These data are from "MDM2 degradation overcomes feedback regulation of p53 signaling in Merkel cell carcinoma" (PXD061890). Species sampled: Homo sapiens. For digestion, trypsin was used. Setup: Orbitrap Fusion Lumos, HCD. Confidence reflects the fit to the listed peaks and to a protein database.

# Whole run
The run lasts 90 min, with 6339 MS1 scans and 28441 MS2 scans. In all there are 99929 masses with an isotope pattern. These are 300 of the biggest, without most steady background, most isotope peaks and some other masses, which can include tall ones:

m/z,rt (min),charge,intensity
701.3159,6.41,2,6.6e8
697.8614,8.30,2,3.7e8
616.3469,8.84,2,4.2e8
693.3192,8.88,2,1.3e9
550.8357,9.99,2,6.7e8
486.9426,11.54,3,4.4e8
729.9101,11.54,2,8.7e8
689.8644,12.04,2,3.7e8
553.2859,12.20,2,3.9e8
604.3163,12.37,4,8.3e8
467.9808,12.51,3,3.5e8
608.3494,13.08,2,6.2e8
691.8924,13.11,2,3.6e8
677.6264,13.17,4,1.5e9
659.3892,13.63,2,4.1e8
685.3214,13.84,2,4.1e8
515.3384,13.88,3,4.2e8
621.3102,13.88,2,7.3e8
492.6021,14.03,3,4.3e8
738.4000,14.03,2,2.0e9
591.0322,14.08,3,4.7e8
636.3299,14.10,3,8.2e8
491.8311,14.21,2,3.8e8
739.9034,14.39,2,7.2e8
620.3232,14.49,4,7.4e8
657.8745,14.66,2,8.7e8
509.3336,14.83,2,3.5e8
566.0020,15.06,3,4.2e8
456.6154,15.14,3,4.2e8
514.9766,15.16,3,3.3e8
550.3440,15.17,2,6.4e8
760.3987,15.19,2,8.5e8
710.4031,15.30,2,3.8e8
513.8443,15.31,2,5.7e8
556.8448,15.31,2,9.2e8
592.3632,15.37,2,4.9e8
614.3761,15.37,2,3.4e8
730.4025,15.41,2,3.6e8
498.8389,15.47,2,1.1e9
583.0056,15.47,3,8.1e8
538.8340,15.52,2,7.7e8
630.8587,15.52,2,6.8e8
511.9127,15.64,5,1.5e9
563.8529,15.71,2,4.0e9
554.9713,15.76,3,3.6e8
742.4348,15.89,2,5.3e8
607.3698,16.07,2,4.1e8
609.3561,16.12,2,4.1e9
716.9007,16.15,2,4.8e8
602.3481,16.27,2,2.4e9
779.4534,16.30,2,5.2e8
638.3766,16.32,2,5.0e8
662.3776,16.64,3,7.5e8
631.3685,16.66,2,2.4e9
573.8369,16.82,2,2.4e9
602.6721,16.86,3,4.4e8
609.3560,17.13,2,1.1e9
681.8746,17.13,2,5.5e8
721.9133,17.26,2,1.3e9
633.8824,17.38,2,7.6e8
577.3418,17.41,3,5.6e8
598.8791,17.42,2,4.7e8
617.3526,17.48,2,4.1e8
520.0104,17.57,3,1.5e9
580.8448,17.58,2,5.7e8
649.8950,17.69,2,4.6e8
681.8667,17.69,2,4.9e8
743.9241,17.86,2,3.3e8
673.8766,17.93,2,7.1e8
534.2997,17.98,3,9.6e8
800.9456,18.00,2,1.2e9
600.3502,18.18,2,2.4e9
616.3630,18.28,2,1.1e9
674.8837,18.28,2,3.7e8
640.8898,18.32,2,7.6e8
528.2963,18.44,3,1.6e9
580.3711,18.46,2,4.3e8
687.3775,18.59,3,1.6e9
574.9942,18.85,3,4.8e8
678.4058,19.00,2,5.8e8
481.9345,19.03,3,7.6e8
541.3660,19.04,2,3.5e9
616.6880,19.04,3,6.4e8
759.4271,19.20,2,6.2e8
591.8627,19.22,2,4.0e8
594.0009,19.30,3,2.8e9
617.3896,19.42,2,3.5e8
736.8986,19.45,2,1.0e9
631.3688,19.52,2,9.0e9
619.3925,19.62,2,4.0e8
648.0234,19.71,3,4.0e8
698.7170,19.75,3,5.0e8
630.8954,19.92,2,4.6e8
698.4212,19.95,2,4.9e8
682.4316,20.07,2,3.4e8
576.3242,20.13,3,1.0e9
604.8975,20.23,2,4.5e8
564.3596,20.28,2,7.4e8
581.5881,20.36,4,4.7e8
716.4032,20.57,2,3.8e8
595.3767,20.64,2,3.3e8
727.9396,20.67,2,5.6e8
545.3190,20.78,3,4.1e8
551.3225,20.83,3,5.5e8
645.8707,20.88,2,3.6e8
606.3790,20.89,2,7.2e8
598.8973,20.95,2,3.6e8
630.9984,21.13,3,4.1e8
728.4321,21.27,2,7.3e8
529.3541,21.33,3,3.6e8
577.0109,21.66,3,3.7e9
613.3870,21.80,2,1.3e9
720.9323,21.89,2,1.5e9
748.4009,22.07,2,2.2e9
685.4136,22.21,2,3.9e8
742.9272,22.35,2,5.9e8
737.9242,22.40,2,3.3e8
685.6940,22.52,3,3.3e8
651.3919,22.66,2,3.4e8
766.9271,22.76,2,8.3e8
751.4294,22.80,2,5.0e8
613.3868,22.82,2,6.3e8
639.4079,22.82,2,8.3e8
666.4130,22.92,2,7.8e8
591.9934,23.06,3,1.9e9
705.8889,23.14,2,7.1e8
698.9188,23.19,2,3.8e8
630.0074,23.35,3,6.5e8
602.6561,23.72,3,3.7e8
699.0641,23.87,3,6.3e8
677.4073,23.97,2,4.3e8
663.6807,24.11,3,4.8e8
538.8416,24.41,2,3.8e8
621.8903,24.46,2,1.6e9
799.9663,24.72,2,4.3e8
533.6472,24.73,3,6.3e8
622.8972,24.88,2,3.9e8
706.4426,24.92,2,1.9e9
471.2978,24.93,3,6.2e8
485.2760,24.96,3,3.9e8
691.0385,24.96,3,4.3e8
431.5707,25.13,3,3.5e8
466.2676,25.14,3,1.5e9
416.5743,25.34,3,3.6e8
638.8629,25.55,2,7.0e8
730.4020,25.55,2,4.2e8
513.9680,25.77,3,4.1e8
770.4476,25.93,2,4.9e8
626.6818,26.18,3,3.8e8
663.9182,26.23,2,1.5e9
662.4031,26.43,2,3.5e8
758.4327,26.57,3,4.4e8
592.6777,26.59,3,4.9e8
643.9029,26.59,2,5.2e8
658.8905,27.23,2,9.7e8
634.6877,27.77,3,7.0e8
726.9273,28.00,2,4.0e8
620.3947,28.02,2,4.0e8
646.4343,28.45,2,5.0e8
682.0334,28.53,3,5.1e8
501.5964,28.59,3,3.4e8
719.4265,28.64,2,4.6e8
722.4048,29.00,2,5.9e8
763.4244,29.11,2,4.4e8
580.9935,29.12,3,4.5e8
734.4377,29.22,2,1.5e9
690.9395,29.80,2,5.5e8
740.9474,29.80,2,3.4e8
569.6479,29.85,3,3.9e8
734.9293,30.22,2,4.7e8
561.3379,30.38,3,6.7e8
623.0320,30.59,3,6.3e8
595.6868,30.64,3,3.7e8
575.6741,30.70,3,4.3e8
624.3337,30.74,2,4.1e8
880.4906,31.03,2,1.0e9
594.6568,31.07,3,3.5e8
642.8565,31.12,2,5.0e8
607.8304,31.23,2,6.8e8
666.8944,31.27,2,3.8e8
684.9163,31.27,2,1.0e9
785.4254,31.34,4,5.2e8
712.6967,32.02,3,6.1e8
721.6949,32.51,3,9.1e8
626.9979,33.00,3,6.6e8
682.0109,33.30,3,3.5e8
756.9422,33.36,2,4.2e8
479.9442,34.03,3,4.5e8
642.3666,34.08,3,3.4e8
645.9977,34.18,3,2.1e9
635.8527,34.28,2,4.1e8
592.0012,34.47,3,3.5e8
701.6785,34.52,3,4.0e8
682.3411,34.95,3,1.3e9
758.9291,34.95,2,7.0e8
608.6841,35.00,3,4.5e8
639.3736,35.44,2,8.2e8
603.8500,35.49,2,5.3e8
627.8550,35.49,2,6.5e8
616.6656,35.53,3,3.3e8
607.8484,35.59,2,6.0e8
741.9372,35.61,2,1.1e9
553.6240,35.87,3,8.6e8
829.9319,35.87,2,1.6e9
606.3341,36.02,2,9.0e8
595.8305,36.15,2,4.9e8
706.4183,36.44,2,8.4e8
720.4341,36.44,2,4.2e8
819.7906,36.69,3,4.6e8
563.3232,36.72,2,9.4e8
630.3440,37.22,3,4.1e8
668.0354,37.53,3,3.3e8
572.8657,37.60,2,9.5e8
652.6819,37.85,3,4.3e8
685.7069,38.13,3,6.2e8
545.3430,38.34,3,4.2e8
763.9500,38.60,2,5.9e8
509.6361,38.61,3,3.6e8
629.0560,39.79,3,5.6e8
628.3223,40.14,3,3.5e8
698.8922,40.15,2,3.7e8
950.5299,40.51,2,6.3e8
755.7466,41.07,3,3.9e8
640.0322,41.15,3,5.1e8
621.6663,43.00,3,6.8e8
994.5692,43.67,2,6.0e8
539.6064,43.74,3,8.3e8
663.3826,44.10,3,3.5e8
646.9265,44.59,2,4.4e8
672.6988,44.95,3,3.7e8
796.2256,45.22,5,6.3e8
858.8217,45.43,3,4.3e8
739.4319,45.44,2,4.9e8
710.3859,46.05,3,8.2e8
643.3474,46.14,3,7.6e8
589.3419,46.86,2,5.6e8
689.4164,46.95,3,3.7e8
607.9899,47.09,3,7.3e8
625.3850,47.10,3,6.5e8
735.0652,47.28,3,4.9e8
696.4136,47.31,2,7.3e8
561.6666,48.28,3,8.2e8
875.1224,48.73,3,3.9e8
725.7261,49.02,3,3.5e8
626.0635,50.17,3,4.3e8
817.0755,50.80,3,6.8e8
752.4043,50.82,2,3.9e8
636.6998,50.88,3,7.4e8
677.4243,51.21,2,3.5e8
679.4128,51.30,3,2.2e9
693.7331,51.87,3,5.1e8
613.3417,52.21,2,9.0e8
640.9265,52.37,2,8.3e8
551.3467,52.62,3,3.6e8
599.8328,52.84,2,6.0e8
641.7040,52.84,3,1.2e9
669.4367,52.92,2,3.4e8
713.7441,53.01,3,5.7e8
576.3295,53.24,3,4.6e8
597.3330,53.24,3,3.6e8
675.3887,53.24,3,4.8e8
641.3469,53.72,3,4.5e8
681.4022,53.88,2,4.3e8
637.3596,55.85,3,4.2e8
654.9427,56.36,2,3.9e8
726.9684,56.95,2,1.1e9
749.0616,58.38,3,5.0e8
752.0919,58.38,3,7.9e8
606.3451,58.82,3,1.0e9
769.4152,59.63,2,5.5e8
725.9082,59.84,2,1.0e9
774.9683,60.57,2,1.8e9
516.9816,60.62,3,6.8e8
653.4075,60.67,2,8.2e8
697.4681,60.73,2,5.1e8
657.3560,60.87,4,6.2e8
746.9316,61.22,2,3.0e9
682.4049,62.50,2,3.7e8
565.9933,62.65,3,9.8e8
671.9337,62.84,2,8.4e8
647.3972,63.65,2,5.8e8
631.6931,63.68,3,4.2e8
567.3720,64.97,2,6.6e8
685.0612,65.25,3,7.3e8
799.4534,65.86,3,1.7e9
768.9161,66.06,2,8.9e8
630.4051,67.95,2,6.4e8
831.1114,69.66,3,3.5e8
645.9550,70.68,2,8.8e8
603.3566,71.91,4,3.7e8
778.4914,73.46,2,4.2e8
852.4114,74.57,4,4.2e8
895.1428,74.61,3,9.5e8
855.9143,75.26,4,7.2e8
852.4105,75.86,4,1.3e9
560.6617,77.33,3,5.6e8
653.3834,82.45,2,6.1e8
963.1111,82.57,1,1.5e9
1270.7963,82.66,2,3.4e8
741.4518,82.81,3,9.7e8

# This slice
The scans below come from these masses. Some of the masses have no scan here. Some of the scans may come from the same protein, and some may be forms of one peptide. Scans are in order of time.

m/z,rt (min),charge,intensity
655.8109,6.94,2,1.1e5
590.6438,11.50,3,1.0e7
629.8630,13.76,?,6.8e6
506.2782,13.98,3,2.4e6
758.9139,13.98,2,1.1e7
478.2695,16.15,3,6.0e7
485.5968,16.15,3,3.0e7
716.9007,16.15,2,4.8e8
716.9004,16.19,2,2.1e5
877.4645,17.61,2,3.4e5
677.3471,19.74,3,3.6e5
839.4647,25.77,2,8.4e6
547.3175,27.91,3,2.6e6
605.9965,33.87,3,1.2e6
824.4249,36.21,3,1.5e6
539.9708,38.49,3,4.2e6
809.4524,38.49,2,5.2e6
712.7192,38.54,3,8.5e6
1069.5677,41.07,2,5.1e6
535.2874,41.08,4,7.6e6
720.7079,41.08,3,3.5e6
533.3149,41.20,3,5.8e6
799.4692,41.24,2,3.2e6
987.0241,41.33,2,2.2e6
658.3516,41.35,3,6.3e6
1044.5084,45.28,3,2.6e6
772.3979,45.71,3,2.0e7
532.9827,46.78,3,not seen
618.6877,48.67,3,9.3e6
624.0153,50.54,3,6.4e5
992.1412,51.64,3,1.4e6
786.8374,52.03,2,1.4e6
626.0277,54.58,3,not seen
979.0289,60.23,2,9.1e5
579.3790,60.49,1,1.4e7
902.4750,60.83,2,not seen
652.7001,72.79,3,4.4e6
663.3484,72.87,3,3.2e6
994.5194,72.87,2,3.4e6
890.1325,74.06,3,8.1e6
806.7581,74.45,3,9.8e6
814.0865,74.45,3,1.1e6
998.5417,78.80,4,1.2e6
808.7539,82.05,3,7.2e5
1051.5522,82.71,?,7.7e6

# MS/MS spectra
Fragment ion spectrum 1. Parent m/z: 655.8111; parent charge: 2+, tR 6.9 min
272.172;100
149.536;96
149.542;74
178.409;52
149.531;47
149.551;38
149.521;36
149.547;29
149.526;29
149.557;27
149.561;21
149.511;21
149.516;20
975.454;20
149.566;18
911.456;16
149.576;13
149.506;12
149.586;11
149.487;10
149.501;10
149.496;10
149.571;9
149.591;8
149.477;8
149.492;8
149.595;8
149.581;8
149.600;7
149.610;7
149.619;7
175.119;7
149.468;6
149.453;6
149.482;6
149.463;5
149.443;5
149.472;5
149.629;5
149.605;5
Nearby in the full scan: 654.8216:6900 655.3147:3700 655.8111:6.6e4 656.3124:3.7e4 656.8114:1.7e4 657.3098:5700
Peptide: unidentified

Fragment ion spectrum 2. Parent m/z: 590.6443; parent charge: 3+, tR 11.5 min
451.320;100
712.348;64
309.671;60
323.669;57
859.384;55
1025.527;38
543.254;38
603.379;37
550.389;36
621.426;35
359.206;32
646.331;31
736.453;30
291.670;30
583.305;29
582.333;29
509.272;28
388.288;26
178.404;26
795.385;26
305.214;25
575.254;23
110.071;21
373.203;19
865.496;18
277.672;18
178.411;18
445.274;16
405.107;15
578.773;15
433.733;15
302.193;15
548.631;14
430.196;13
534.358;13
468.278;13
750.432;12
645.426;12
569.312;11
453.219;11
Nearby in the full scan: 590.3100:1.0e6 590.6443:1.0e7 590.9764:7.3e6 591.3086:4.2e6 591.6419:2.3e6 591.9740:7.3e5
Peptide: (+304.21)-GM(+15.99)HVC(+57.02)EDAVK(+304.21) - 99%
Protein: Numb-like protein (NUMBL, Q9Y6R0)
Explained peaks:
451.320: y1
323.669: b3²⁺
1025.527: y6
550.389: y2
621.426: y3
646.331: b3
736.453: y4
582.333: b3-CH4SO
509.272: b2
305.214: tag ion
575.254: b7²⁺
110.071: imm H
373.203: b4²⁺
865.496: y5
445.274: b2-CH4SO
405.107: C(+57.02)ED internal
569.312: prec-CH4SO³⁺
453.219: b5²⁺

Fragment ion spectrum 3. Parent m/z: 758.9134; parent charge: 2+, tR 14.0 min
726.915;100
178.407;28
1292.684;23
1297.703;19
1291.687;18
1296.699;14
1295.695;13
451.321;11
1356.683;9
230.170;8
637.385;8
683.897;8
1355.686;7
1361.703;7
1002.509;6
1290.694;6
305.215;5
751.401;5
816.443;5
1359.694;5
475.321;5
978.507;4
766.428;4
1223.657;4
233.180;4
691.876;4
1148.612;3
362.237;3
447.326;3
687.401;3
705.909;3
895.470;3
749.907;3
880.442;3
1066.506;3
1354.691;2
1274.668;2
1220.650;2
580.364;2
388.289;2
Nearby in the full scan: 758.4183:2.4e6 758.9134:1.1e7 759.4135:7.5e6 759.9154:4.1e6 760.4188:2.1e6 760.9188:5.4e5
Peptide: (+304.21)-GLM(+15.99)EEGEK(+304.21) - 90%
Protein: TATA element modulatory factor (TMF1, P82094)
Explained peaks:
726.915: prec-CH4SO²⁺
451.321: y1
637.385: y3
1002.509: b7-CH4SO
305.215: tag ion
751.401: b4
816.443: b5-CH4SO
475.321: b2
978.507: y6-CH4SO
766.428: y4
362.237: b1
447.326: a2
687.401: b4-CH4SO
895.470: y5
749.907: prec-H2O²⁺
880.442: b5
1066.506: b7
580.364: y2

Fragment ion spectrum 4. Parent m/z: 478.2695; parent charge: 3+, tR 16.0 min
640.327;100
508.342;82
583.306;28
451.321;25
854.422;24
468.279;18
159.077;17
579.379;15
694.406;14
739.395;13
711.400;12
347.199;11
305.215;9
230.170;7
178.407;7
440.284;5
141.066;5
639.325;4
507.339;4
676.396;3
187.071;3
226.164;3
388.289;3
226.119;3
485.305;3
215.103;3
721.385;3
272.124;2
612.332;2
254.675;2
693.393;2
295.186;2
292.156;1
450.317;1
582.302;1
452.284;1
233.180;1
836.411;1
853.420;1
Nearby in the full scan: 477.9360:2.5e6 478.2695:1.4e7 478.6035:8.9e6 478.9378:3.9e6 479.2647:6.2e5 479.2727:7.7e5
Peptide: (+304.21)-YDGVDAGK(+304.21) - 99%
Protein: Hydroxymethylglutaryl-CoA synthase, cytoplasmic (HMGCS1, Q01581)
Explained peaks:
640.327: b3
508.342: y2
583.306: b2
451.321: y1
854.422: b5
468.279: b1
159.077: DA-CO internal
579.379: y3
694.406: y4
739.395: b4
711.400: a4
305.215: tag ion
440.284: a1
676.396: y4-H2O
187.071: DA internal
226.164: y1²⁺
215.103: VD internal
721.385: b4-H2O
272.124: DGV internal
612.332: a3
254.675: y2²⁺
836.411: b5-H2O

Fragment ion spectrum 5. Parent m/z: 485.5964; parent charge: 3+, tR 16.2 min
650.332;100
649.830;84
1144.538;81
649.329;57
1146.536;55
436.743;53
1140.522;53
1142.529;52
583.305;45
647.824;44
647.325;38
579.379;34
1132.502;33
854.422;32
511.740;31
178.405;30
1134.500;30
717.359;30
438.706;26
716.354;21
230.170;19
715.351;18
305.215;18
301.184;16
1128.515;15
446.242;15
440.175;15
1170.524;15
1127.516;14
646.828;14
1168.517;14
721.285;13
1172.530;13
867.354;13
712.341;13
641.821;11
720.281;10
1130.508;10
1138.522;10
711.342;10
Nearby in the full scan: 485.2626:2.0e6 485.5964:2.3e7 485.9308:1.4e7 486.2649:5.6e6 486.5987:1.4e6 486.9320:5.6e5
Peptide: not identified

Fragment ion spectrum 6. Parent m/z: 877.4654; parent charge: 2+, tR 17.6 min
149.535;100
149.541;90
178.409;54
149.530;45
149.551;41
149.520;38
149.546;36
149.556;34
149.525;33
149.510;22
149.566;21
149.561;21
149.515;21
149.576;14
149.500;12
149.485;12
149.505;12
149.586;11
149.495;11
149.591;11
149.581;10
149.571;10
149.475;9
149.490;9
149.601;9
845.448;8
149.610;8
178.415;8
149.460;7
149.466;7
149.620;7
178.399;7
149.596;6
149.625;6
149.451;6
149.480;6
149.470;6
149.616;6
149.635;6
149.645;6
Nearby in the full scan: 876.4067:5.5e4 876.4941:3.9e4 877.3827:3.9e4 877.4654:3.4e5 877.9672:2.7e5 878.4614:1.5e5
Peptide: (+304.21)-GMHVC(+57.02)EDAVK(+304.21) - 60%; or something else - 40%
Protein: Numb-like protein (NUMBL, Q9Y6R0), if the peptide is right
Explained peaks: none made

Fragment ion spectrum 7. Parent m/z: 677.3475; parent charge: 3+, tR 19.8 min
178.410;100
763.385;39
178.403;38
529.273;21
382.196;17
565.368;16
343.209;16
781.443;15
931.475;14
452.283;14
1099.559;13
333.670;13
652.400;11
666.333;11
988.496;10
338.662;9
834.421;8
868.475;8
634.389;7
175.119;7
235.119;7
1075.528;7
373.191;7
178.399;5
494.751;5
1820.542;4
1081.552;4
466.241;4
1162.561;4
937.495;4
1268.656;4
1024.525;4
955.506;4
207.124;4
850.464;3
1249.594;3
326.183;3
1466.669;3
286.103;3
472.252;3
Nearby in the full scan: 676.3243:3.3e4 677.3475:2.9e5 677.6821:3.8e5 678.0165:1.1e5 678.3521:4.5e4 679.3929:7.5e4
Peptide: (+304.21)-FLSESSSGPAPHGEPAR - 99%
Protein: Kinase D-interacting substrate of 220 kDa (KIDINS220, Q9ULH0)
Explained peaks:
763.385: y7
529.273: y5
382.196: y7²⁺
565.368: b2
343.209: y3
781.443: b4
931.475: y9
452.283: b1
1099.559: b8
333.670: y6²⁺
652.400: b3
666.333: y6
988.496: y10
834.421: y8
868.475: b5
634.389: b3-H2O
175.119: y1
235.119: PH internal
1075.528: y11
373.191: y7-H2O²⁺
494.751: y10²⁺
1081.552: b8-H2O
466.241: y9²⁺
1162.561: y12
937.495: b6-H2O
1024.525: b7-H2O
955.506: b6
207.124: PH-CO internal
850.464: b5-H2O
1249.594: y13
326.183: y3-NH3
472.252: y4

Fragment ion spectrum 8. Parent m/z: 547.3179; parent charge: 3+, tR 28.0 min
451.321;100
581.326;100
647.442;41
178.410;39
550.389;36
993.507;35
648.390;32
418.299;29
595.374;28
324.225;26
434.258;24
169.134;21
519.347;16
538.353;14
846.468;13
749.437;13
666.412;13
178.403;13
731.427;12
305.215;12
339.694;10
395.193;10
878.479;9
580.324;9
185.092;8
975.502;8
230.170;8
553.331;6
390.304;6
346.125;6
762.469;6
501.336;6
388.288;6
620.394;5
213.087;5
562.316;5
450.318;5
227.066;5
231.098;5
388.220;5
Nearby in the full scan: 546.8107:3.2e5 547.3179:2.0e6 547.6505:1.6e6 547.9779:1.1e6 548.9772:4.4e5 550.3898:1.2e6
Peptide: (+304.21)-ITETEDPVK(+304.21) - 99%
Protein: CTP synthase 2 (CTPS2, Q9NRF8)
Explained peaks:
451.321: y1
647.442: y3
550.389: y2
993.507: b6
648.390: b3
418.299: b1
324.225: y3²⁺
519.347: b2
749.437: b4
731.427: b4-H2O
305.215: tag ion
878.479: b5
185.092: DP-CO internal
975.502: b6-H2O
390.304: a1
346.125: TED internal
762.469: y4
501.336: b2-H2O
620.394: a3
213.087: DP internal
231.098: TE internal

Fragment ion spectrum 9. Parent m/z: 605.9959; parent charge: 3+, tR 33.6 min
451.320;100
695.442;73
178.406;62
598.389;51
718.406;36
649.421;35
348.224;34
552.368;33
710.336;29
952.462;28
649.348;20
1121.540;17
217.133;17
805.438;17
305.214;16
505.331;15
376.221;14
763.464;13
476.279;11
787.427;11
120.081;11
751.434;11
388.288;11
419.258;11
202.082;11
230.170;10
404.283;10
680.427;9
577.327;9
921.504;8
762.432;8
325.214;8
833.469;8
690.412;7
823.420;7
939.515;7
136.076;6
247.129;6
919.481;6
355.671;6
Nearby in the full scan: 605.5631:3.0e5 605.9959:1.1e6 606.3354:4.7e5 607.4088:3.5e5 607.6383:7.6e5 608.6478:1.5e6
Peptide: (+304.21)-NGELSNSDPFK(+304.21) - 99%
Protein: Ataxin-7-like protein 3 (ATXN7L3, Q14CW9)
Explained peaks:
451.320: y1
695.442: y3
598.389: y2
718.406: b4
348.224: y3²⁺
1121.540: b8
805.438: b5
305.214: tag ion
476.279: b2
787.427: b5-H2O
120.081: imm F
419.258: b1
202.082: SN internal
577.327: a3
690.412: a4
919.481: b6
Further peaks fit a co-eluting peptide: (+304.21)-EM(+15.99)ELELAQTK(+304.21), charge 3, m/z 606.01; its peaks: y2 552.368, y3 680.427, b3 710.336, b4 823.420, b5 952.462

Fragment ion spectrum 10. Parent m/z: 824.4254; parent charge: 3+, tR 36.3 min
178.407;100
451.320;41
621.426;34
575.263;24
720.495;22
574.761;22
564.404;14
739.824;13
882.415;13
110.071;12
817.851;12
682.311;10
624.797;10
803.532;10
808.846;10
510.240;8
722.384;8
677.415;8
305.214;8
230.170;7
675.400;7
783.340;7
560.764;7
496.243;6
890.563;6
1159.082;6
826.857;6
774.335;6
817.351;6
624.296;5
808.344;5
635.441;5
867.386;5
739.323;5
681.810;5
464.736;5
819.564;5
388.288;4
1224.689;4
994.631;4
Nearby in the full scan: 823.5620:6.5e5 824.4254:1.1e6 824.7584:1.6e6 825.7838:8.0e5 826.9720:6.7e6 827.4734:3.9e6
Peptide: no peptide assigned

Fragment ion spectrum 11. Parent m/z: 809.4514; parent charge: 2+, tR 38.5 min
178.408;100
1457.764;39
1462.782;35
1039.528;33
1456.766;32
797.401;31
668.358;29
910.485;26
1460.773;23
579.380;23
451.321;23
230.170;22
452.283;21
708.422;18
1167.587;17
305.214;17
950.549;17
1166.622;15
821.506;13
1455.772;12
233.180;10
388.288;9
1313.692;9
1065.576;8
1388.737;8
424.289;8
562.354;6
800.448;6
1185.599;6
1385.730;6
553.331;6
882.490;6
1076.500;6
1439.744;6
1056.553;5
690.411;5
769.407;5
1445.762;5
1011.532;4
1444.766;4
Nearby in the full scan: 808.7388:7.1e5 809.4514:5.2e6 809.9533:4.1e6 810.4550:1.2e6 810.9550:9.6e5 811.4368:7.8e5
Peptide: (+304.21)-FTDELEQK(+304.21) - 99%
Protein: tRNA selenocysteine 1-associated protein 1 (TRNAU1AP, Q9NX07)
Explained peaks:
1039.528: b6
797.401: b4
668.358: b3
910.485: b5
579.380: y2
451.321: y1
452.283: b1
708.422: y3
1167.587: b7
305.214: tag ion
950.549: y5
1166.622: y7
821.506: y4
1065.576: y6
424.289: a1
562.354: y2-NH3
800.448: prec-H2O²⁺
553.331: b2
882.490: a5
690.411: y3-H2O
769.407: a4
1011.532: a6

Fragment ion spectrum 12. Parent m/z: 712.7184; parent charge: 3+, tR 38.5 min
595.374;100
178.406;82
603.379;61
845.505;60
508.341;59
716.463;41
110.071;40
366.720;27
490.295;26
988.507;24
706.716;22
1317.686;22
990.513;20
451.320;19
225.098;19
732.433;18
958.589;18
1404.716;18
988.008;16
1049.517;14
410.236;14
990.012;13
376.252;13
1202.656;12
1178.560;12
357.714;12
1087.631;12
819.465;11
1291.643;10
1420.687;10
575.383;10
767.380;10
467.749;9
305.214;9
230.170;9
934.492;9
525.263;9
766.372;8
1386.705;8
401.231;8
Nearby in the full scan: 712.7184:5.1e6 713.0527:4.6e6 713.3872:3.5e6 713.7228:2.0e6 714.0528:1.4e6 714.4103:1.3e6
Peptide: (+304.21)-ANLIELEDDSHSGK(+304.21) - 99%
Protein: Kinase D-interacting substrate of 220 kDa (KIDINS220, Q9ULH0)
Explained peaks:
595.374: y3
603.379: b3
845.505: b5
508.341: y2
716.463: b4
110.071: imm H
366.720: y4²⁺
490.295: b2
706.716: prec-H2O³⁺
1317.686: b9
451.320: y1
225.098: SH internal
732.433: y4
958.589: b6
1404.716: b10
1049.517: y7
410.236: y5²⁺
376.252: b1
1202.656: b8
1178.560: y8
357.714: y4-H2O²⁺
1087.631: b7
819.465: y5
1291.643: y9
1420.687: y10
575.383: a3
467.749: y6²⁺
305.214: tag ion
934.492: y6
525.263: y7²⁺
1386.705: b10-H2O
401.231: y5-H2O²⁺

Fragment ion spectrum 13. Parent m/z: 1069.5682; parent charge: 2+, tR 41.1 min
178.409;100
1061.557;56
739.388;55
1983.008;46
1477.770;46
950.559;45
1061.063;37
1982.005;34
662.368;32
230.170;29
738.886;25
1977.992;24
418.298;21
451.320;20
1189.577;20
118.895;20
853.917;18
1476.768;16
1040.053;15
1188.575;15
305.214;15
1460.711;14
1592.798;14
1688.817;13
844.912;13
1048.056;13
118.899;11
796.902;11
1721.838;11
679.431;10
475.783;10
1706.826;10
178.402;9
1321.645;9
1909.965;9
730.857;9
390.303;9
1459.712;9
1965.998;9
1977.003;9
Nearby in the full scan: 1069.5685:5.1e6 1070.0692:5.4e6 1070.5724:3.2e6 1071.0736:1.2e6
Peptide: (+304.21)-LEDTYFDRDVEK(+304.21) - 90%
Protein: Hydroxymethylglutaryl-CoA synthase, cytoplasmic (HMGCS1, Q01581)
Explained peaks:
1061.557: prec-NH3²⁺ isotope
950.559: y5
1061.063: prec-NH3²⁺
662.368: b3
738.886: y9²⁺
418.298: b1
451.320: y1
1189.577: b7 isotope
1476.768: y9
1188.575: b7
305.214: tag ion
1460.711: b9 isotope
679.431: y3
390.303: a1
1459.712: b9

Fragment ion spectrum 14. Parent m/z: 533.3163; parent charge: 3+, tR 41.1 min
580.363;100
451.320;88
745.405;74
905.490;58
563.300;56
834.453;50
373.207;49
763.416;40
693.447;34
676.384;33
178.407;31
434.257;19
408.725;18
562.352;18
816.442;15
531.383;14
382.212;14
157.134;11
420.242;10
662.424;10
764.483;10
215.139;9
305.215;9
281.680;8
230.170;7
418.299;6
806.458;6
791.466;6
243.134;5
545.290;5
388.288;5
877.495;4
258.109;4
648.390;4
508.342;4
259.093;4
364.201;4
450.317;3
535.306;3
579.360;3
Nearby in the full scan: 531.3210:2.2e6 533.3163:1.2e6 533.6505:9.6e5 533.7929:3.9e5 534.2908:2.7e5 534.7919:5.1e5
Peptide: (+304.21)-EELSAALEK(+304.21) - 99%
Protein: TATA element modulatory factor (TMF1, P82094)
Explained peaks:
580.363: y2
451.320: y1
745.405: b4-H2O
905.490: b6
563.300: b2
834.453: b5
763.416: b4
693.447: y3
676.384: b3
434.257: b1
562.352: y2-H2O
816.442: b5-H2O
764.483: y4
215.139: EL-CO internal
305.215: tag ion
281.680: y2-H2O²⁺
806.458: a5
243.134: EL internal
545.290: b2-H2O
877.495: a6
648.390: a3
535.306: a2

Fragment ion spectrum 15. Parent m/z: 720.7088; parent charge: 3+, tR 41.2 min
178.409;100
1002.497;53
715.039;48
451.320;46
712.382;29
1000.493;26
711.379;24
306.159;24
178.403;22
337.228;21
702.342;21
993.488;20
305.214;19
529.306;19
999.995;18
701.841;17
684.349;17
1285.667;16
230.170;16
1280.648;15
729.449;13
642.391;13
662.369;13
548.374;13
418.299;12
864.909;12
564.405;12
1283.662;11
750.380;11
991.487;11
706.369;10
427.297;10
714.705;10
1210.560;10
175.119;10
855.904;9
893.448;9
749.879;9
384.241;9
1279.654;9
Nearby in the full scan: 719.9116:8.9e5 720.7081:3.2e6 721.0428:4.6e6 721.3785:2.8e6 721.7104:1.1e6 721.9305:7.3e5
Peptide: (+304.21)-LEDTYFDRDVEK(+304.21) + a sodium ion in place of a proton (+21.982 Da) (site open) - 40%; or something else - 60%
Protein: Hydroxymethylglutaryl-CoA synthase, cytoplasmic (HMGCS1, Q01581), if the peptide is right
Explained peaks:
715.039: prec-NH3³⁺
451.320: y1
305.214: tag ion
684.349: b3
418.299: b1
714.705: prec-H2O³⁺
1210.560: b7

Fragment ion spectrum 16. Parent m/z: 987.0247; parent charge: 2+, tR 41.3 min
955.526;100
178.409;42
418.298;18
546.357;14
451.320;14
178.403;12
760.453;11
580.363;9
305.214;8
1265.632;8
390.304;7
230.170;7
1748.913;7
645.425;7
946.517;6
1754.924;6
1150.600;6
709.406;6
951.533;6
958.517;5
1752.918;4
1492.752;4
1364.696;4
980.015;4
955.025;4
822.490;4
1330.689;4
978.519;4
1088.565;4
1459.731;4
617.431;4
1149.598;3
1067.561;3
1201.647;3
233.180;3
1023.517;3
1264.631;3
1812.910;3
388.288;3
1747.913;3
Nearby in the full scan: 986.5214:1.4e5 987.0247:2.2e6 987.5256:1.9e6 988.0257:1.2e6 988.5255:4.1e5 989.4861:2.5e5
Peptide: (+304.21)-LQVDM(+15.99)DELEEK(+304.21) - 99%
Protein: TATA element modulatory factor (TMF1, P82094)
Explained peaks:
418.298: b1
546.357: b2
451.320: y1
760.453: b4
580.363: y2
305.214: tag ion
390.304: a1
645.425: b3
709.406: y3
951.533: y5
958.517: b6-CH4SO
955.025: prec-CH4SO²⁺
822.490: y4
978.519: prec-NH3²⁺
617.431: a3
1149.598: y7-CH4SO
1264.631: b8

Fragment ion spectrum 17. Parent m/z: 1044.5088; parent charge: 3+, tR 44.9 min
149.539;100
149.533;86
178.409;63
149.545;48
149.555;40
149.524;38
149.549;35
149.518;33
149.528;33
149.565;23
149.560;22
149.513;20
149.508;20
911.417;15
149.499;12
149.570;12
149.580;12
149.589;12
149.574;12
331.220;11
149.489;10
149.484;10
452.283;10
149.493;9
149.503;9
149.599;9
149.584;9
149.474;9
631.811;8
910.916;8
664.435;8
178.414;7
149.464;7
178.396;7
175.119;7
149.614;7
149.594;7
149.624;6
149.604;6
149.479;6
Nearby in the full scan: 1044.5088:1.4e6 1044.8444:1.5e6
Peptide: (+304.21)-FLVTSATNGDVPC(+57.02)SDTTGIQEDADRR isolated at M+2 - 50%; or something else - 50%
Protein: Kinase D-interacting substrate of 220 kDa (KIDINS220, Q9ULH0), if the peptide is right
Explained peaks:
331.220: y2
452.283: b1
664.435: b3
175.119: y1

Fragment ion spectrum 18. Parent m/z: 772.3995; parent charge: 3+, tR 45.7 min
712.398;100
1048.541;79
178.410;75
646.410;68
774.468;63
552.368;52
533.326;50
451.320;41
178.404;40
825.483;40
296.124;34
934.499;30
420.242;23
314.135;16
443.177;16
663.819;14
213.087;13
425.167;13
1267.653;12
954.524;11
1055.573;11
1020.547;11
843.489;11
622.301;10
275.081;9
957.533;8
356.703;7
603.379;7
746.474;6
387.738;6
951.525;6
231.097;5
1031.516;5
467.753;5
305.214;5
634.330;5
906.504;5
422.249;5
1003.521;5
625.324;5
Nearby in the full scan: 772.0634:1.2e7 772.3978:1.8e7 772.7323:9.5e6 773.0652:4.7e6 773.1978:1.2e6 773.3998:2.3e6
Peptide: (+304.21)-DILQC(+57.02)NPDTEIC(+57.02)TK(+304.21) - 99%
Protein: Kinase D-interacting substrate of 220 kDa (KIDINS220, Q9ULH0)
Explained peaks:
712.398: y3
1048.541: b6
646.410: b3
774.468: b4
552.368: y2
533.326: b2
451.320: y1
825.483: y4
296.124: PDT-H2O internal
934.499: b5
420.242: b1
314.135: PDT internal
443.177: PDTE internal
213.087: PD internal
1267.653: y8
954.524: y5
1055.573: y6
1020.547: a6
275.081: C(+57.02)N internal
356.703: y3²⁺
746.474: a4
231.097: TE internal
1031.516: b6-NH3
305.214: tag ion
634.330: y8²⁺
906.504: a5
625.324: y8-H2O²⁺

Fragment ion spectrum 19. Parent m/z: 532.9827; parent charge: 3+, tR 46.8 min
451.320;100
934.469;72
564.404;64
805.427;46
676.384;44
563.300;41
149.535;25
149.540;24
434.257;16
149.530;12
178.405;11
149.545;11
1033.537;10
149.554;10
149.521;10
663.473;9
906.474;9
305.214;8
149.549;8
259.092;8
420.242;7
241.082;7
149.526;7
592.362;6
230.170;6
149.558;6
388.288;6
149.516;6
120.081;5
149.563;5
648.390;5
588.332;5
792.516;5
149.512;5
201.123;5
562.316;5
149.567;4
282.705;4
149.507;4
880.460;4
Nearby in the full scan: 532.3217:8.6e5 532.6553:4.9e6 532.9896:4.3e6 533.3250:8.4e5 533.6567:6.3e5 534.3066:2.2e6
Peptide: (+304.21)-EELEEVIK(+304.21) - 99%
Protein: Proteasome subunit alpha type-5 (PSMA5, P28066)
Explained peaks:
451.320: y1
934.469: b5
564.404: y2
805.427: b4
676.384: b3
563.300: b2
434.257: b1
1033.537: b6
663.473: y3
906.474: a5
305.214: tag ion
259.092: EE internal
241.082: EE-H2O internal
648.390: a3
792.516: y4
282.705: y2²⁺

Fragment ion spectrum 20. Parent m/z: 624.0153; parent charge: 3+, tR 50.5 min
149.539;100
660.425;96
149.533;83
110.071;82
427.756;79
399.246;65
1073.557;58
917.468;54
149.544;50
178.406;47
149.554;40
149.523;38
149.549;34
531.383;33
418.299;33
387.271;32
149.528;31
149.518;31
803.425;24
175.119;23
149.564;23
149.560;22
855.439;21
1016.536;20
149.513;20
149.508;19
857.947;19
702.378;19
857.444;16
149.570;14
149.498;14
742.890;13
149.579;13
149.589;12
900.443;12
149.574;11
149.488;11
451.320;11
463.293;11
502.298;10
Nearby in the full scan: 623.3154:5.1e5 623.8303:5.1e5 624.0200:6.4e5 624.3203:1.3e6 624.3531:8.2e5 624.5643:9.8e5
Peptide: (+304.21)-LIEHGVNTAEDLVR - 99%
Protein: Cytokine receptor-like factor 3 (CRLF3, Q8IUI8)
Explained peaks:
660.425: b3
110.071: imm H
427.756: b5²⁺
399.246: b4²⁺
1073.557: y10
917.468: y8
531.383: b2
418.299: b1
387.271: y3
803.425: y7
175.119: y1
1016.536: y9
702.378: y6
900.443: y8-NH3
502.298: y4

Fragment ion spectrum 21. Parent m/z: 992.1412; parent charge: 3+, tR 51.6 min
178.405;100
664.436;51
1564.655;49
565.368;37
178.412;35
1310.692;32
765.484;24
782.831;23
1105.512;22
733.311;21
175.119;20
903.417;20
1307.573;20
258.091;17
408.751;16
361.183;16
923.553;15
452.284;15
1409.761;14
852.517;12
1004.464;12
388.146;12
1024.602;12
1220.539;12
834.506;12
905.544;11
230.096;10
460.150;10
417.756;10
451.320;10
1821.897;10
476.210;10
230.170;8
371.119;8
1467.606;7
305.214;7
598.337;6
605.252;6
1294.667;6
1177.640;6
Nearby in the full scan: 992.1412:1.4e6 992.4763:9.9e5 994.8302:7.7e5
Peptide: (+304.21)-FLVTSATNGDVPC(+57.02)SDTTGIQEDADR isolated at M+1 - 99%
Protein: Kinase D-interacting substrate of 220 kDa (KIDINS220, Q9ULH0)
Explained peaks:
664.436: b3
1564.655: y14
565.368: b2
1310.692: b10
765.484: b4
782.831: y14²⁺
1105.512: y10
733.311: y6
175.119: y1
903.417: y8
1307.573: y12
258.091: PC(+57.02) internal
361.183: y3
923.553: b6
452.284: b1
1409.761: b11
852.517: b5
1004.464: y9
388.146: TNGD internal
1024.602: b7
1220.539: y11
834.506: b5-H2O
905.544: b6-H2O
230.096: y4-NH3²⁺
460.150: PC(+57.02)SD internal
476.210: y4
1467.606: y13
305.214: tag ion
605.252: y5

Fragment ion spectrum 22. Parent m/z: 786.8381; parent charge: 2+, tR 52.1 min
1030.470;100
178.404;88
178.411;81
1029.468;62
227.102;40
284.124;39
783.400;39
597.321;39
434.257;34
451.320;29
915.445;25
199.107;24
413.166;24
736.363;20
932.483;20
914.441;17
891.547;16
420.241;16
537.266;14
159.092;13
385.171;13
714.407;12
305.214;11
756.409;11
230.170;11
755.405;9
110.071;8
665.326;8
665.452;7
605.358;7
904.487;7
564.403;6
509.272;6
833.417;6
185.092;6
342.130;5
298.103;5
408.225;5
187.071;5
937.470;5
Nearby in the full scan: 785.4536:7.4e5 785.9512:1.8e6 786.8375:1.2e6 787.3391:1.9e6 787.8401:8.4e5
Peptide: unknown

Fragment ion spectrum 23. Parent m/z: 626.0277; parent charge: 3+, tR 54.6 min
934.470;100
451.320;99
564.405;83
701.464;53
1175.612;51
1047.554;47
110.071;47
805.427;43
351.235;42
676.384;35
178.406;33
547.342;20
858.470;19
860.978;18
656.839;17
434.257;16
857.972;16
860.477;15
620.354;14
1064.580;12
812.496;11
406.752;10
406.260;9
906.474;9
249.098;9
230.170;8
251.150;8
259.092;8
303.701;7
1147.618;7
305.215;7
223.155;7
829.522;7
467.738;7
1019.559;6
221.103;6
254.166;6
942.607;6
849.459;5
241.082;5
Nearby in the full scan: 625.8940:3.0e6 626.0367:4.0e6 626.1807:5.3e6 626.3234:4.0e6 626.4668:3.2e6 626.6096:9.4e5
Peptide: (+304.21)-ELEEELQHLK(+304.21) - 99%
Protein: TATA element modulatory factor (TMF1, P82094)
Explained peaks:
934.470: b5
451.320: y1
564.405: y2
701.464: y3
1175.612: b7
1047.554: b6
110.071: imm H
805.427: b4
351.235: y3²⁺
676.384: b3
547.342: b2
656.839: b8²⁺
434.257: b1
620.354: prec-NH3³⁺
812.496: y4-NH3
406.752: y4-NH3²⁺
406.260: a1
906.474: a5
251.150: HL internal
259.092: EE internal
1147.618: a7
305.215: tag ion
223.155: HL-CO internal
829.522: y4
1019.559: a6
942.607: y5
241.082: EE-H2O internal

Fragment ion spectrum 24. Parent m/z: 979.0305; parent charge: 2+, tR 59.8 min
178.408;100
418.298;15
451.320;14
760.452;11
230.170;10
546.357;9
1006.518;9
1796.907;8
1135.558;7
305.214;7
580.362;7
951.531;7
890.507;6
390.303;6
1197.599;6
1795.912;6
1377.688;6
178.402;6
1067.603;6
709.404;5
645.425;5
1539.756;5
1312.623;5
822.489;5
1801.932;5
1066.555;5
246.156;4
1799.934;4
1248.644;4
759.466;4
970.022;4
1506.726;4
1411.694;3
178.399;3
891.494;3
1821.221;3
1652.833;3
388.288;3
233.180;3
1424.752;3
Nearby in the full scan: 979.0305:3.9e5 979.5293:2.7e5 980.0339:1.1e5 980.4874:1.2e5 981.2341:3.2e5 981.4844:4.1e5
Compared with scan 16, this peptide measures about 15.99 Da lighter. The peaks in common include that scan's b2, b3, b4, y1, y2, y3, y4 and y5. Shifted by that mass: that scan's b8 to 1248.644.
Peptide: (+304.21)-LQVDMDELEEK(+304.21) - 99%
Protein: TATA element modulatory factor (TMF1, P82094)
Explained peaks:
418.298: b1
451.320: y1
760.452: b4
546.357: b2
1006.518: b6
1135.558: b7
305.214: tag ion
580.362: y2
951.531: y5
390.303: a1
1197.599: y7
1377.688: b9
709.404: y3
645.425: b3
1539.756: y10
1312.623: y8
822.489: y4
1066.555: y6
1248.644: b8
970.022: prec-H2O²⁺
1506.726: b10
1411.694: y9
891.494: b5

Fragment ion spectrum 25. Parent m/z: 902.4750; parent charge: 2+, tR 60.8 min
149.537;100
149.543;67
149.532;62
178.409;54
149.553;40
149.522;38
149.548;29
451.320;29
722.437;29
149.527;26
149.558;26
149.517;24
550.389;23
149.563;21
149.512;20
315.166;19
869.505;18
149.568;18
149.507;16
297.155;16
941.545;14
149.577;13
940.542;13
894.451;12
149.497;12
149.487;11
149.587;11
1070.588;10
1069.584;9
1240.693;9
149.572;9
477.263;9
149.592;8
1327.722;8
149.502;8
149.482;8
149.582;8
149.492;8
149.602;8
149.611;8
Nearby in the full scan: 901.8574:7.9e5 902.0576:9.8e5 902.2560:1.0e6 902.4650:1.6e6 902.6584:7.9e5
Peptide: NSIYSGLEAFGDVK(+304.21) - 99%
Protein: Hydroxymethylglutaryl-CoA synthase, cytoplasmic (HMGCS1, Q01581)
Explained peaks:
451.320: y1
722.437: y4
550.389: y2
315.166: b3
869.505: y5
297.155: b3-H2O
941.545: y6 isotope
940.542: y6
1070.588: y7 isotope
1069.584: y7

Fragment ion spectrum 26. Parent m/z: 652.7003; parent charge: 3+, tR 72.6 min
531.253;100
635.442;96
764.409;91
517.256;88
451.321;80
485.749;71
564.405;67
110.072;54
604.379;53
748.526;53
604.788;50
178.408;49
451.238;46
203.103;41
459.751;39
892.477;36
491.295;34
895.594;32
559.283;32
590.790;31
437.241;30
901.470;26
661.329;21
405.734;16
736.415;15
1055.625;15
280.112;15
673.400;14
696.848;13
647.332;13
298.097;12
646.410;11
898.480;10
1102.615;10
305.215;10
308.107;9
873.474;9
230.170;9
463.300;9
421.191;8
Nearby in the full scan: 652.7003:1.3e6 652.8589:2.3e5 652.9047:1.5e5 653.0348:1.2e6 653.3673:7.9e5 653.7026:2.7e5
Peptide: (+304.21)-WIC(+57.02)HC(+57.02)FLALK(+304.21) - 99%
Protein: Numb-like protein (NUMBL, Q9Y6R0)
Explained peaks:
531.253: b5²⁺
635.442: y3
764.409: b3
451.321: y1
564.405: y2
110.072: imm H
604.379: b2
748.526: y4
604.788: b6²⁺
451.238: b4²⁺
491.295: b1
895.594: y5
901.470: b4
661.329: b7²⁺
736.415: a3
1055.625: y6
280.112: C(+57.02)F-CO internal
696.848: b8²⁺
298.097: C(+57.02)H internal
305.215: tag ion
308.107: C(+57.02)F internal
873.474: a4
463.300: a1
421.191: C(+57.02)FL internal

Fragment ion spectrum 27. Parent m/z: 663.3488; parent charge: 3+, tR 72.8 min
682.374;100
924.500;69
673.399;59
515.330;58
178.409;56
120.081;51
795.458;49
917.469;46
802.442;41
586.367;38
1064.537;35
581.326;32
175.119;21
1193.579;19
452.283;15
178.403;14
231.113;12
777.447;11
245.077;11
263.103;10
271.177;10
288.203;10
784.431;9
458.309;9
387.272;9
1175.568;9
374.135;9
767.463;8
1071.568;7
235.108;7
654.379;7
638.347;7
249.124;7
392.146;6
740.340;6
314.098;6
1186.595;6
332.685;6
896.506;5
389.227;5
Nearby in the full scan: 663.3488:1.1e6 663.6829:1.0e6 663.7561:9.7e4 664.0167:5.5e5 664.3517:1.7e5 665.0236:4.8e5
Peptide: (+304.21)-FETIEFDESAGAVLR - 99%
Protein: Receptor-type tyrosine-protein phosphatase S (PTPRS, Q13332)
Explained peaks:
682.374: b3
924.500: b5
673.399: y7
515.330: y5
120.081: imm F
795.458: b4
917.469: y9
802.442: y8
586.367: y6
1064.537: y10
581.326: b2
175.119: y1
1193.579: y11
452.283: b1
777.447: b4-H2O
245.077: DE internal
263.103: FD internal
271.177: y2-NH3
288.203: y2
784.431: y8-H2O
458.309: y4
387.272: y3
1175.568: y11-H2O
374.135: EFD-H2O internal
767.463: a4
1071.568: b6
235.108: FD-CO internal
654.379: a3
392.146: EFD internal
1186.595: b7
896.506: a5

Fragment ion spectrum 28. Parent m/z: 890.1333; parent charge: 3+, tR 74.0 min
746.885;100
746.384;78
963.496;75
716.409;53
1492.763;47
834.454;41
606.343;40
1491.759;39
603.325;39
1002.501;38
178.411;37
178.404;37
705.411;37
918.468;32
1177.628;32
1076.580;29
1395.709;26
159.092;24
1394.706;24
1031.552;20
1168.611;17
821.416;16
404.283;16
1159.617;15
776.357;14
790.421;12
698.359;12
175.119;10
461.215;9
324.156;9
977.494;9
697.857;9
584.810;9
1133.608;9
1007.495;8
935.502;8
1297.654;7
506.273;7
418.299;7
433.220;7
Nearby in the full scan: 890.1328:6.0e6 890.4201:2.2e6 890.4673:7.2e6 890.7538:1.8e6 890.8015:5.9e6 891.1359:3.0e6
Peptide: (+304.21)-VSDVEELTPPEHLSDLPPFSR - 99%
Protein: Condensin-2 complex subunit G2 (NCAPG2, Q86XI2)
Explained peaks:
746.885: y13²⁺ isotope
746.384: y13²⁺
963.496: b6
716.409: y6
1492.763: y13 isotope
834.454: b5
606.343: b3
1491.759: y13
603.325: y5
705.411: b4
918.468: y8
1177.628: b8
1076.580: b7
1395.709: y12 isotope
1394.706: y12
1031.552: y9
1168.611: y10
404.283: b1
1159.617: b8-H2O
698.359: y12²⁺ isotope
175.119: y1
461.215: PPEH internal
324.156: PPE internal
697.857: y12²⁺
584.810: y10²⁺
935.502: a6
1297.654: y11
506.273: y4

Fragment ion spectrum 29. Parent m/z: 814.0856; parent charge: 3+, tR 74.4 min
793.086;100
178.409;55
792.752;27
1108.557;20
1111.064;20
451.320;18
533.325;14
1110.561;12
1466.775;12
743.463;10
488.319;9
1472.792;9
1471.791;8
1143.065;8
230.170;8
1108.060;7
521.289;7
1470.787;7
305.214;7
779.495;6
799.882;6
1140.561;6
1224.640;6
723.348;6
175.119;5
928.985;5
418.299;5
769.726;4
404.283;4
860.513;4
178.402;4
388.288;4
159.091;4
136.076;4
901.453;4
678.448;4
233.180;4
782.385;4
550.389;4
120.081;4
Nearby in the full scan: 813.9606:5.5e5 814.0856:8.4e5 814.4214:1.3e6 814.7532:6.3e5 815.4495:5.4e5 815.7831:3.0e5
Peptide: (+304.21)-TDSDEEVAM(+15.99)LLDTVQK(+304.21) + a sodium ion in place of a proton (+21.982 Da) (site open) - 40%; or something else - 60%
Protein: Condensin-2 complex subunit G2 (NCAPG2, Q86XI2), if the peptide is right
Explained peaks:
792.752: prec-CH4SO³⁺
451.320: y1
521.289: b2
305.214: tag ion
779.495: y4
723.348: b4
678.448: y3

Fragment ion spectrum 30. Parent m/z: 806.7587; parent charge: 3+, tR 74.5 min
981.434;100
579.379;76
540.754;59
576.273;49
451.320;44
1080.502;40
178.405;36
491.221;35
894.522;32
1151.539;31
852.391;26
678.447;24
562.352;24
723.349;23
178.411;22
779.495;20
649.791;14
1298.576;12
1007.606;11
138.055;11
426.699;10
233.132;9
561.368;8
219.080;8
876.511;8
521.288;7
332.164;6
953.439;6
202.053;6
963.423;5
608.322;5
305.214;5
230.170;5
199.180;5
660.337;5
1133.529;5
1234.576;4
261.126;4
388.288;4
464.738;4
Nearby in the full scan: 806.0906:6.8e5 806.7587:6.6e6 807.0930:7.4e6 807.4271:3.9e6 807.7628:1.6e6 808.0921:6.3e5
Peptide: (+304.21)-TDSDEEVAM(+15.99)LLDTVQK(+304.21) - 99%
Protein: Condensin-2 complex subunit G2 (NCAPG2, Q86XI2)
Explained peaks:
981.434: b6
579.379: y2
451.320: y1
1080.502: b7
894.522: y5
1151.539: b8
852.391: b5
678.447: y3
562.352: y2-NH3
723.349: b4
779.495: y4
1298.576: b9
1007.606: y6
233.132: M(+15.99)L-CO internal
561.368: y2-H2O
219.080: AM(+15.99) internal
876.511: y5-H2O
521.288: b2
332.164: AM(+15.99)L internal
953.439: a6
963.423: b6-H2O
608.322: b3
305.214: tag ion
1133.529: b8-H2O
1234.576: b9-CH4SO
261.126: M(+15.99)L internal

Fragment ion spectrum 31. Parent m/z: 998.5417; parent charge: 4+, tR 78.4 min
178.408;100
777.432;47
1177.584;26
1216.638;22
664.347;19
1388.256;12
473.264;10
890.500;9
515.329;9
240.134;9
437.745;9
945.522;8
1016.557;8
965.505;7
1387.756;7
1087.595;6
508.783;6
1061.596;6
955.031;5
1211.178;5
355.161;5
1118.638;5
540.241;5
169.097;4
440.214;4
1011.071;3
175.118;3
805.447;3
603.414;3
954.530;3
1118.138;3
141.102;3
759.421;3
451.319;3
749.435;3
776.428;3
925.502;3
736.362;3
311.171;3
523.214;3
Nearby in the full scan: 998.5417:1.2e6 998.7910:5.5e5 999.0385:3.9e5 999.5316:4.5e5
Peptide: (+304.21)-ETELPAAAEPGAENALTLQGLK(+304.21)PDTAYDLQVR isolated at M+1 - 98%
Protein: Receptor-type tyrosine-protein phosphatase S (PTPRS, Q13332)
Explained peaks:
777.432: b4
1177.584: y10
1216.638: b9
664.347: b3
1388.256: y23²⁺ isotope
890.500: y13²⁺
515.329: y4
240.134: PAA internal
945.522: b6
1016.557: b7
965.505: y8
1387.756: y23²⁺
1087.595: b8
1061.596: y16²⁺
955.031: y14²⁺ isotope
355.161: AEPG internal
1118.638: y17²⁺ isotope
540.241: PGAENA internal
169.097: PA internal
440.214: PAAAE internal
1011.071: y15²⁺
175.118: y1
805.447: y11²⁺
603.414: GLK(+304.21) internal
954.530: y14²⁺
1118.138: y17²⁺
141.102: PA-CO internal
759.421: b4-H2O
749.435: a4
925.502: y23³⁺
311.171: PAAA internal

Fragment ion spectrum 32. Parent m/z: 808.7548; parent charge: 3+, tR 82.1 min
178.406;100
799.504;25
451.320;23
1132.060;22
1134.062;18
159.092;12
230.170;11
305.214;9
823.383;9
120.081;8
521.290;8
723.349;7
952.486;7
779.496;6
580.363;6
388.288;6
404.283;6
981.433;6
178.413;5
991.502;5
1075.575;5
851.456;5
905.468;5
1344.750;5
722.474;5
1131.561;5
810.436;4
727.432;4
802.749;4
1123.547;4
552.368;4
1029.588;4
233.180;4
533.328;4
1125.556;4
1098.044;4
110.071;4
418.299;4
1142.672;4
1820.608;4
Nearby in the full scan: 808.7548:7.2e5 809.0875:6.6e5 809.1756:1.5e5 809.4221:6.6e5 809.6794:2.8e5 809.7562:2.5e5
Compared with scan 30, this peptide measures about 5.99 Da heavier. The peaks in common include scan 30's b2, b4, b6, y1 and y4.
Peptide: (+304.21)-TDSDEEVAMLLDTVQK(+304.21) with a sodium ion in place of a proton (+21.982 Da) (unlocalised) - 90%
Protein: Condensin-2 complex subunit G2 (NCAPG2, Q86XI2)
Explained peaks:
451.320: y1
305.214: tag ion
521.290: b2
723.349: b4
952.486: y14²⁺
779.496: y4
981.433: b6
851.456: y12²⁺
1344.750: y9
802.749: prec-H2O³⁺
1029.588: y6
1142.672: y7

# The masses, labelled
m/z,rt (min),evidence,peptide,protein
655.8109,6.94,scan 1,unknown,-
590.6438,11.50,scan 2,(+304.21)-GM(+15.99)HVC(+57.02)EDAVK(+304.21),NUMBL
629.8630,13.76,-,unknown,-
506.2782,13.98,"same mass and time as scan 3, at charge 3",(+304.21)-GLM(+15.99)EEGEK(+304.21),TMF1
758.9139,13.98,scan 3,(+304.21)-GLM(+15.99)EEGEK(+304.21),TMF1
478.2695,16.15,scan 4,(+304.21)-YDGVDAGK(+304.21),HMGCS1
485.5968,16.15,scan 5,unknown,-
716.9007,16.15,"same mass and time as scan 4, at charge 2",(+304.21)-YDGVDAGK(+304.21),HMGCS1
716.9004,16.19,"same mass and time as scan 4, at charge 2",(+304.21)-YDGVDAGK(+304.21),HMGCS1
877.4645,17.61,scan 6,(+304.21)-GMHVC(+57.02)EDAVK(+304.21) (uncertain),"NUMBL, if the peptide is right"
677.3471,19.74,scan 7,(+304.21)-FLSESSSGPAPHGEPAR,KIDINS220
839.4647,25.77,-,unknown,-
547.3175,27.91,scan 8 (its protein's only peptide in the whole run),(+304.21)-ITETEDPVK(+304.21),CTPS2 (rests on one peptide)
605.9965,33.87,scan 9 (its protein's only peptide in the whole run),(+304.21)-NGELSNSDPFK(+304.21),ATXN7L3 (rests on one peptide)
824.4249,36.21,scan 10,unknown,-
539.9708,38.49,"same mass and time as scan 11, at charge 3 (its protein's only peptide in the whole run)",(+304.21)-FTDELEQK(+304.21),TRNAU1AP (rests on one peptide)
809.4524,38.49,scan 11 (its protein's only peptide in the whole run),(+304.21)-FTDELEQK(+304.21),TRNAU1AP (rests on one peptide)
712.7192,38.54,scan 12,(+304.21)-ANLIELEDDSHSGK(+304.21),KIDINS220
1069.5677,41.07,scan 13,(+304.21)-LEDTYFDRDVEK(+304.21),HMGCS1
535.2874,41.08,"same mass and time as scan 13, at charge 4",(+304.21)-LEDTYFDRDVEK(+304.21),HMGCS1
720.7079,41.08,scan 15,"(+304.21)-LEDTYFDRDVEK(+304.21) plus a sodium ion in place of a proton (+21.982 Da), site not determined (only a guess)","HMGCS1, if the peptide is right"
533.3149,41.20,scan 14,(+304.21)-EELSAALEK(+304.21),TMF1
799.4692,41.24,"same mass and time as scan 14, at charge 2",(+304.21)-EELSAALEK(+304.21),TMF1
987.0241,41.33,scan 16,(+304.21)-LQVDM(+15.99)DELEEK(+304.21),TMF1
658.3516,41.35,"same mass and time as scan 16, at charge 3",(+304.21)-LQVDM(+15.99)DELEEK(+304.21),TMF1
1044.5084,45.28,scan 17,(+304.21)-FLVTSATNGDVPC(+57.02)SDTTGIQEDADRR isolated at M+2 (uncertain),"KIDINS220, if the peptide is right"
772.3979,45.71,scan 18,(+304.21)-DILQC(+57.02)NPDTEIC(+57.02)TK(+304.21),KIDINS220
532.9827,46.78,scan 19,(+304.21)-EELEEVIK(+304.21),PSMA5
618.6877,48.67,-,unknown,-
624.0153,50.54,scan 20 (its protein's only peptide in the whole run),(+304.21)-LIEHGVNTAEDLVR,CRLF3 (rests on one peptide)
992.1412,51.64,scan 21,(+304.21)-FLVTSATNGDVPC(+57.02)SDTTGIQEDADR isolated at M+1,KIDINS220
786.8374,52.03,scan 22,unknown,-
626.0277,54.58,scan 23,(+304.21)-ELEEELQHLK(+304.21),TMF1
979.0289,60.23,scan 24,(+304.21)-LQVDMDELEEK(+304.21),TMF1
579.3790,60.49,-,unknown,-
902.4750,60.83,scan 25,NSIYSGLEAFGDVK(+304.21),HMGCS1
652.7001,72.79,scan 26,(+304.21)-WIC(+57.02)HC(+57.02)FLALK(+304.21),NUMBL
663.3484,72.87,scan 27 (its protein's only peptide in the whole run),(+304.21)-FETIEFDESAGAVLR,PTPRS (rests on one peptide)
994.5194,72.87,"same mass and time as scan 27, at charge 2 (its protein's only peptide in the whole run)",(+304.21)-FETIEFDESAGAVLR,PTPRS (rests on one peptide)
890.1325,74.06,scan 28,(+304.21)-VSDVEELTPPEHLSDLPPFSR,NCAPG2
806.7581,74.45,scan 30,(+304.21)-TDSDEEVAM(+15.99)LLDTVQK(+304.21),NCAPG2
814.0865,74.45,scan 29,(+304.21)-TDSDEEVAM(+15.99)LLDTVQK(+304.21) + a sodium ion in place of a proton (+21.982 Da) (site open) (only a guess),"NCAPG2, if the peptide is right"
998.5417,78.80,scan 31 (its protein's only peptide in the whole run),(+304.21)-ETELPAAAEPGAENALTLQGLK(+304.21)PDTAYDLQVR isolated at M+1,PTPRS (rests on one peptide)
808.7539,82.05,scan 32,(+304.21)-TDSDEEVAMLLDTVQK(+304.21) with a sodium ion in place of a proton (+21.982 Da); the site is not settled,NCAPG2
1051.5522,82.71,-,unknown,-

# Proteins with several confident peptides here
- Scans 2 and 26: 2 peptides of Numb-like protein (NUMBL, Q9Y6R0). These scans cover residues 95-104 and 169-178 of its 609 residues. Scan 6 may belong here too.
- Scans 3, 14, 16, 23 and 24: 4 peptides of TATA element modulatory factor (TMF1, P82094). These scans cover residues 557-564, 599-608, 642-652 and 694-702 of its 1093 residues.
- Scans 4, 13 and 25: 3 peptides of Hydroxymethylglutaryl-CoA synthase, cytoplasmic (HMGCS1, Q01581). These scans cover residues 39-46 and 292-317 of its 520 residues. Scan 15 may belong here too.
- Scans 7, 12, 18 and 21: 4 peptides of Kinase D-interacting substrate of 220 kDa (KIDINS220, Q9ULH0). These scans cover residues 320-333, 855-879, 1290-1306 and 1612-1625 of its 1771 residues. Scan 17 may belong here too.
- Scans 27 and 31: 2 peptides of Receptor-type tyrosine-protein phosphatase S (PTPRS, Q13332). These scans cover residues 78-92 and 980-1011 of its 1948 residues.
- Scans 28, 30 and 32: 2 peptides of Condensin-2 complex subunit G2 (NCAPG2, Q86XI2). These scans cover residues 941-956 and 1026-1046 of its 1143 residues. Scan 29 may belong here too.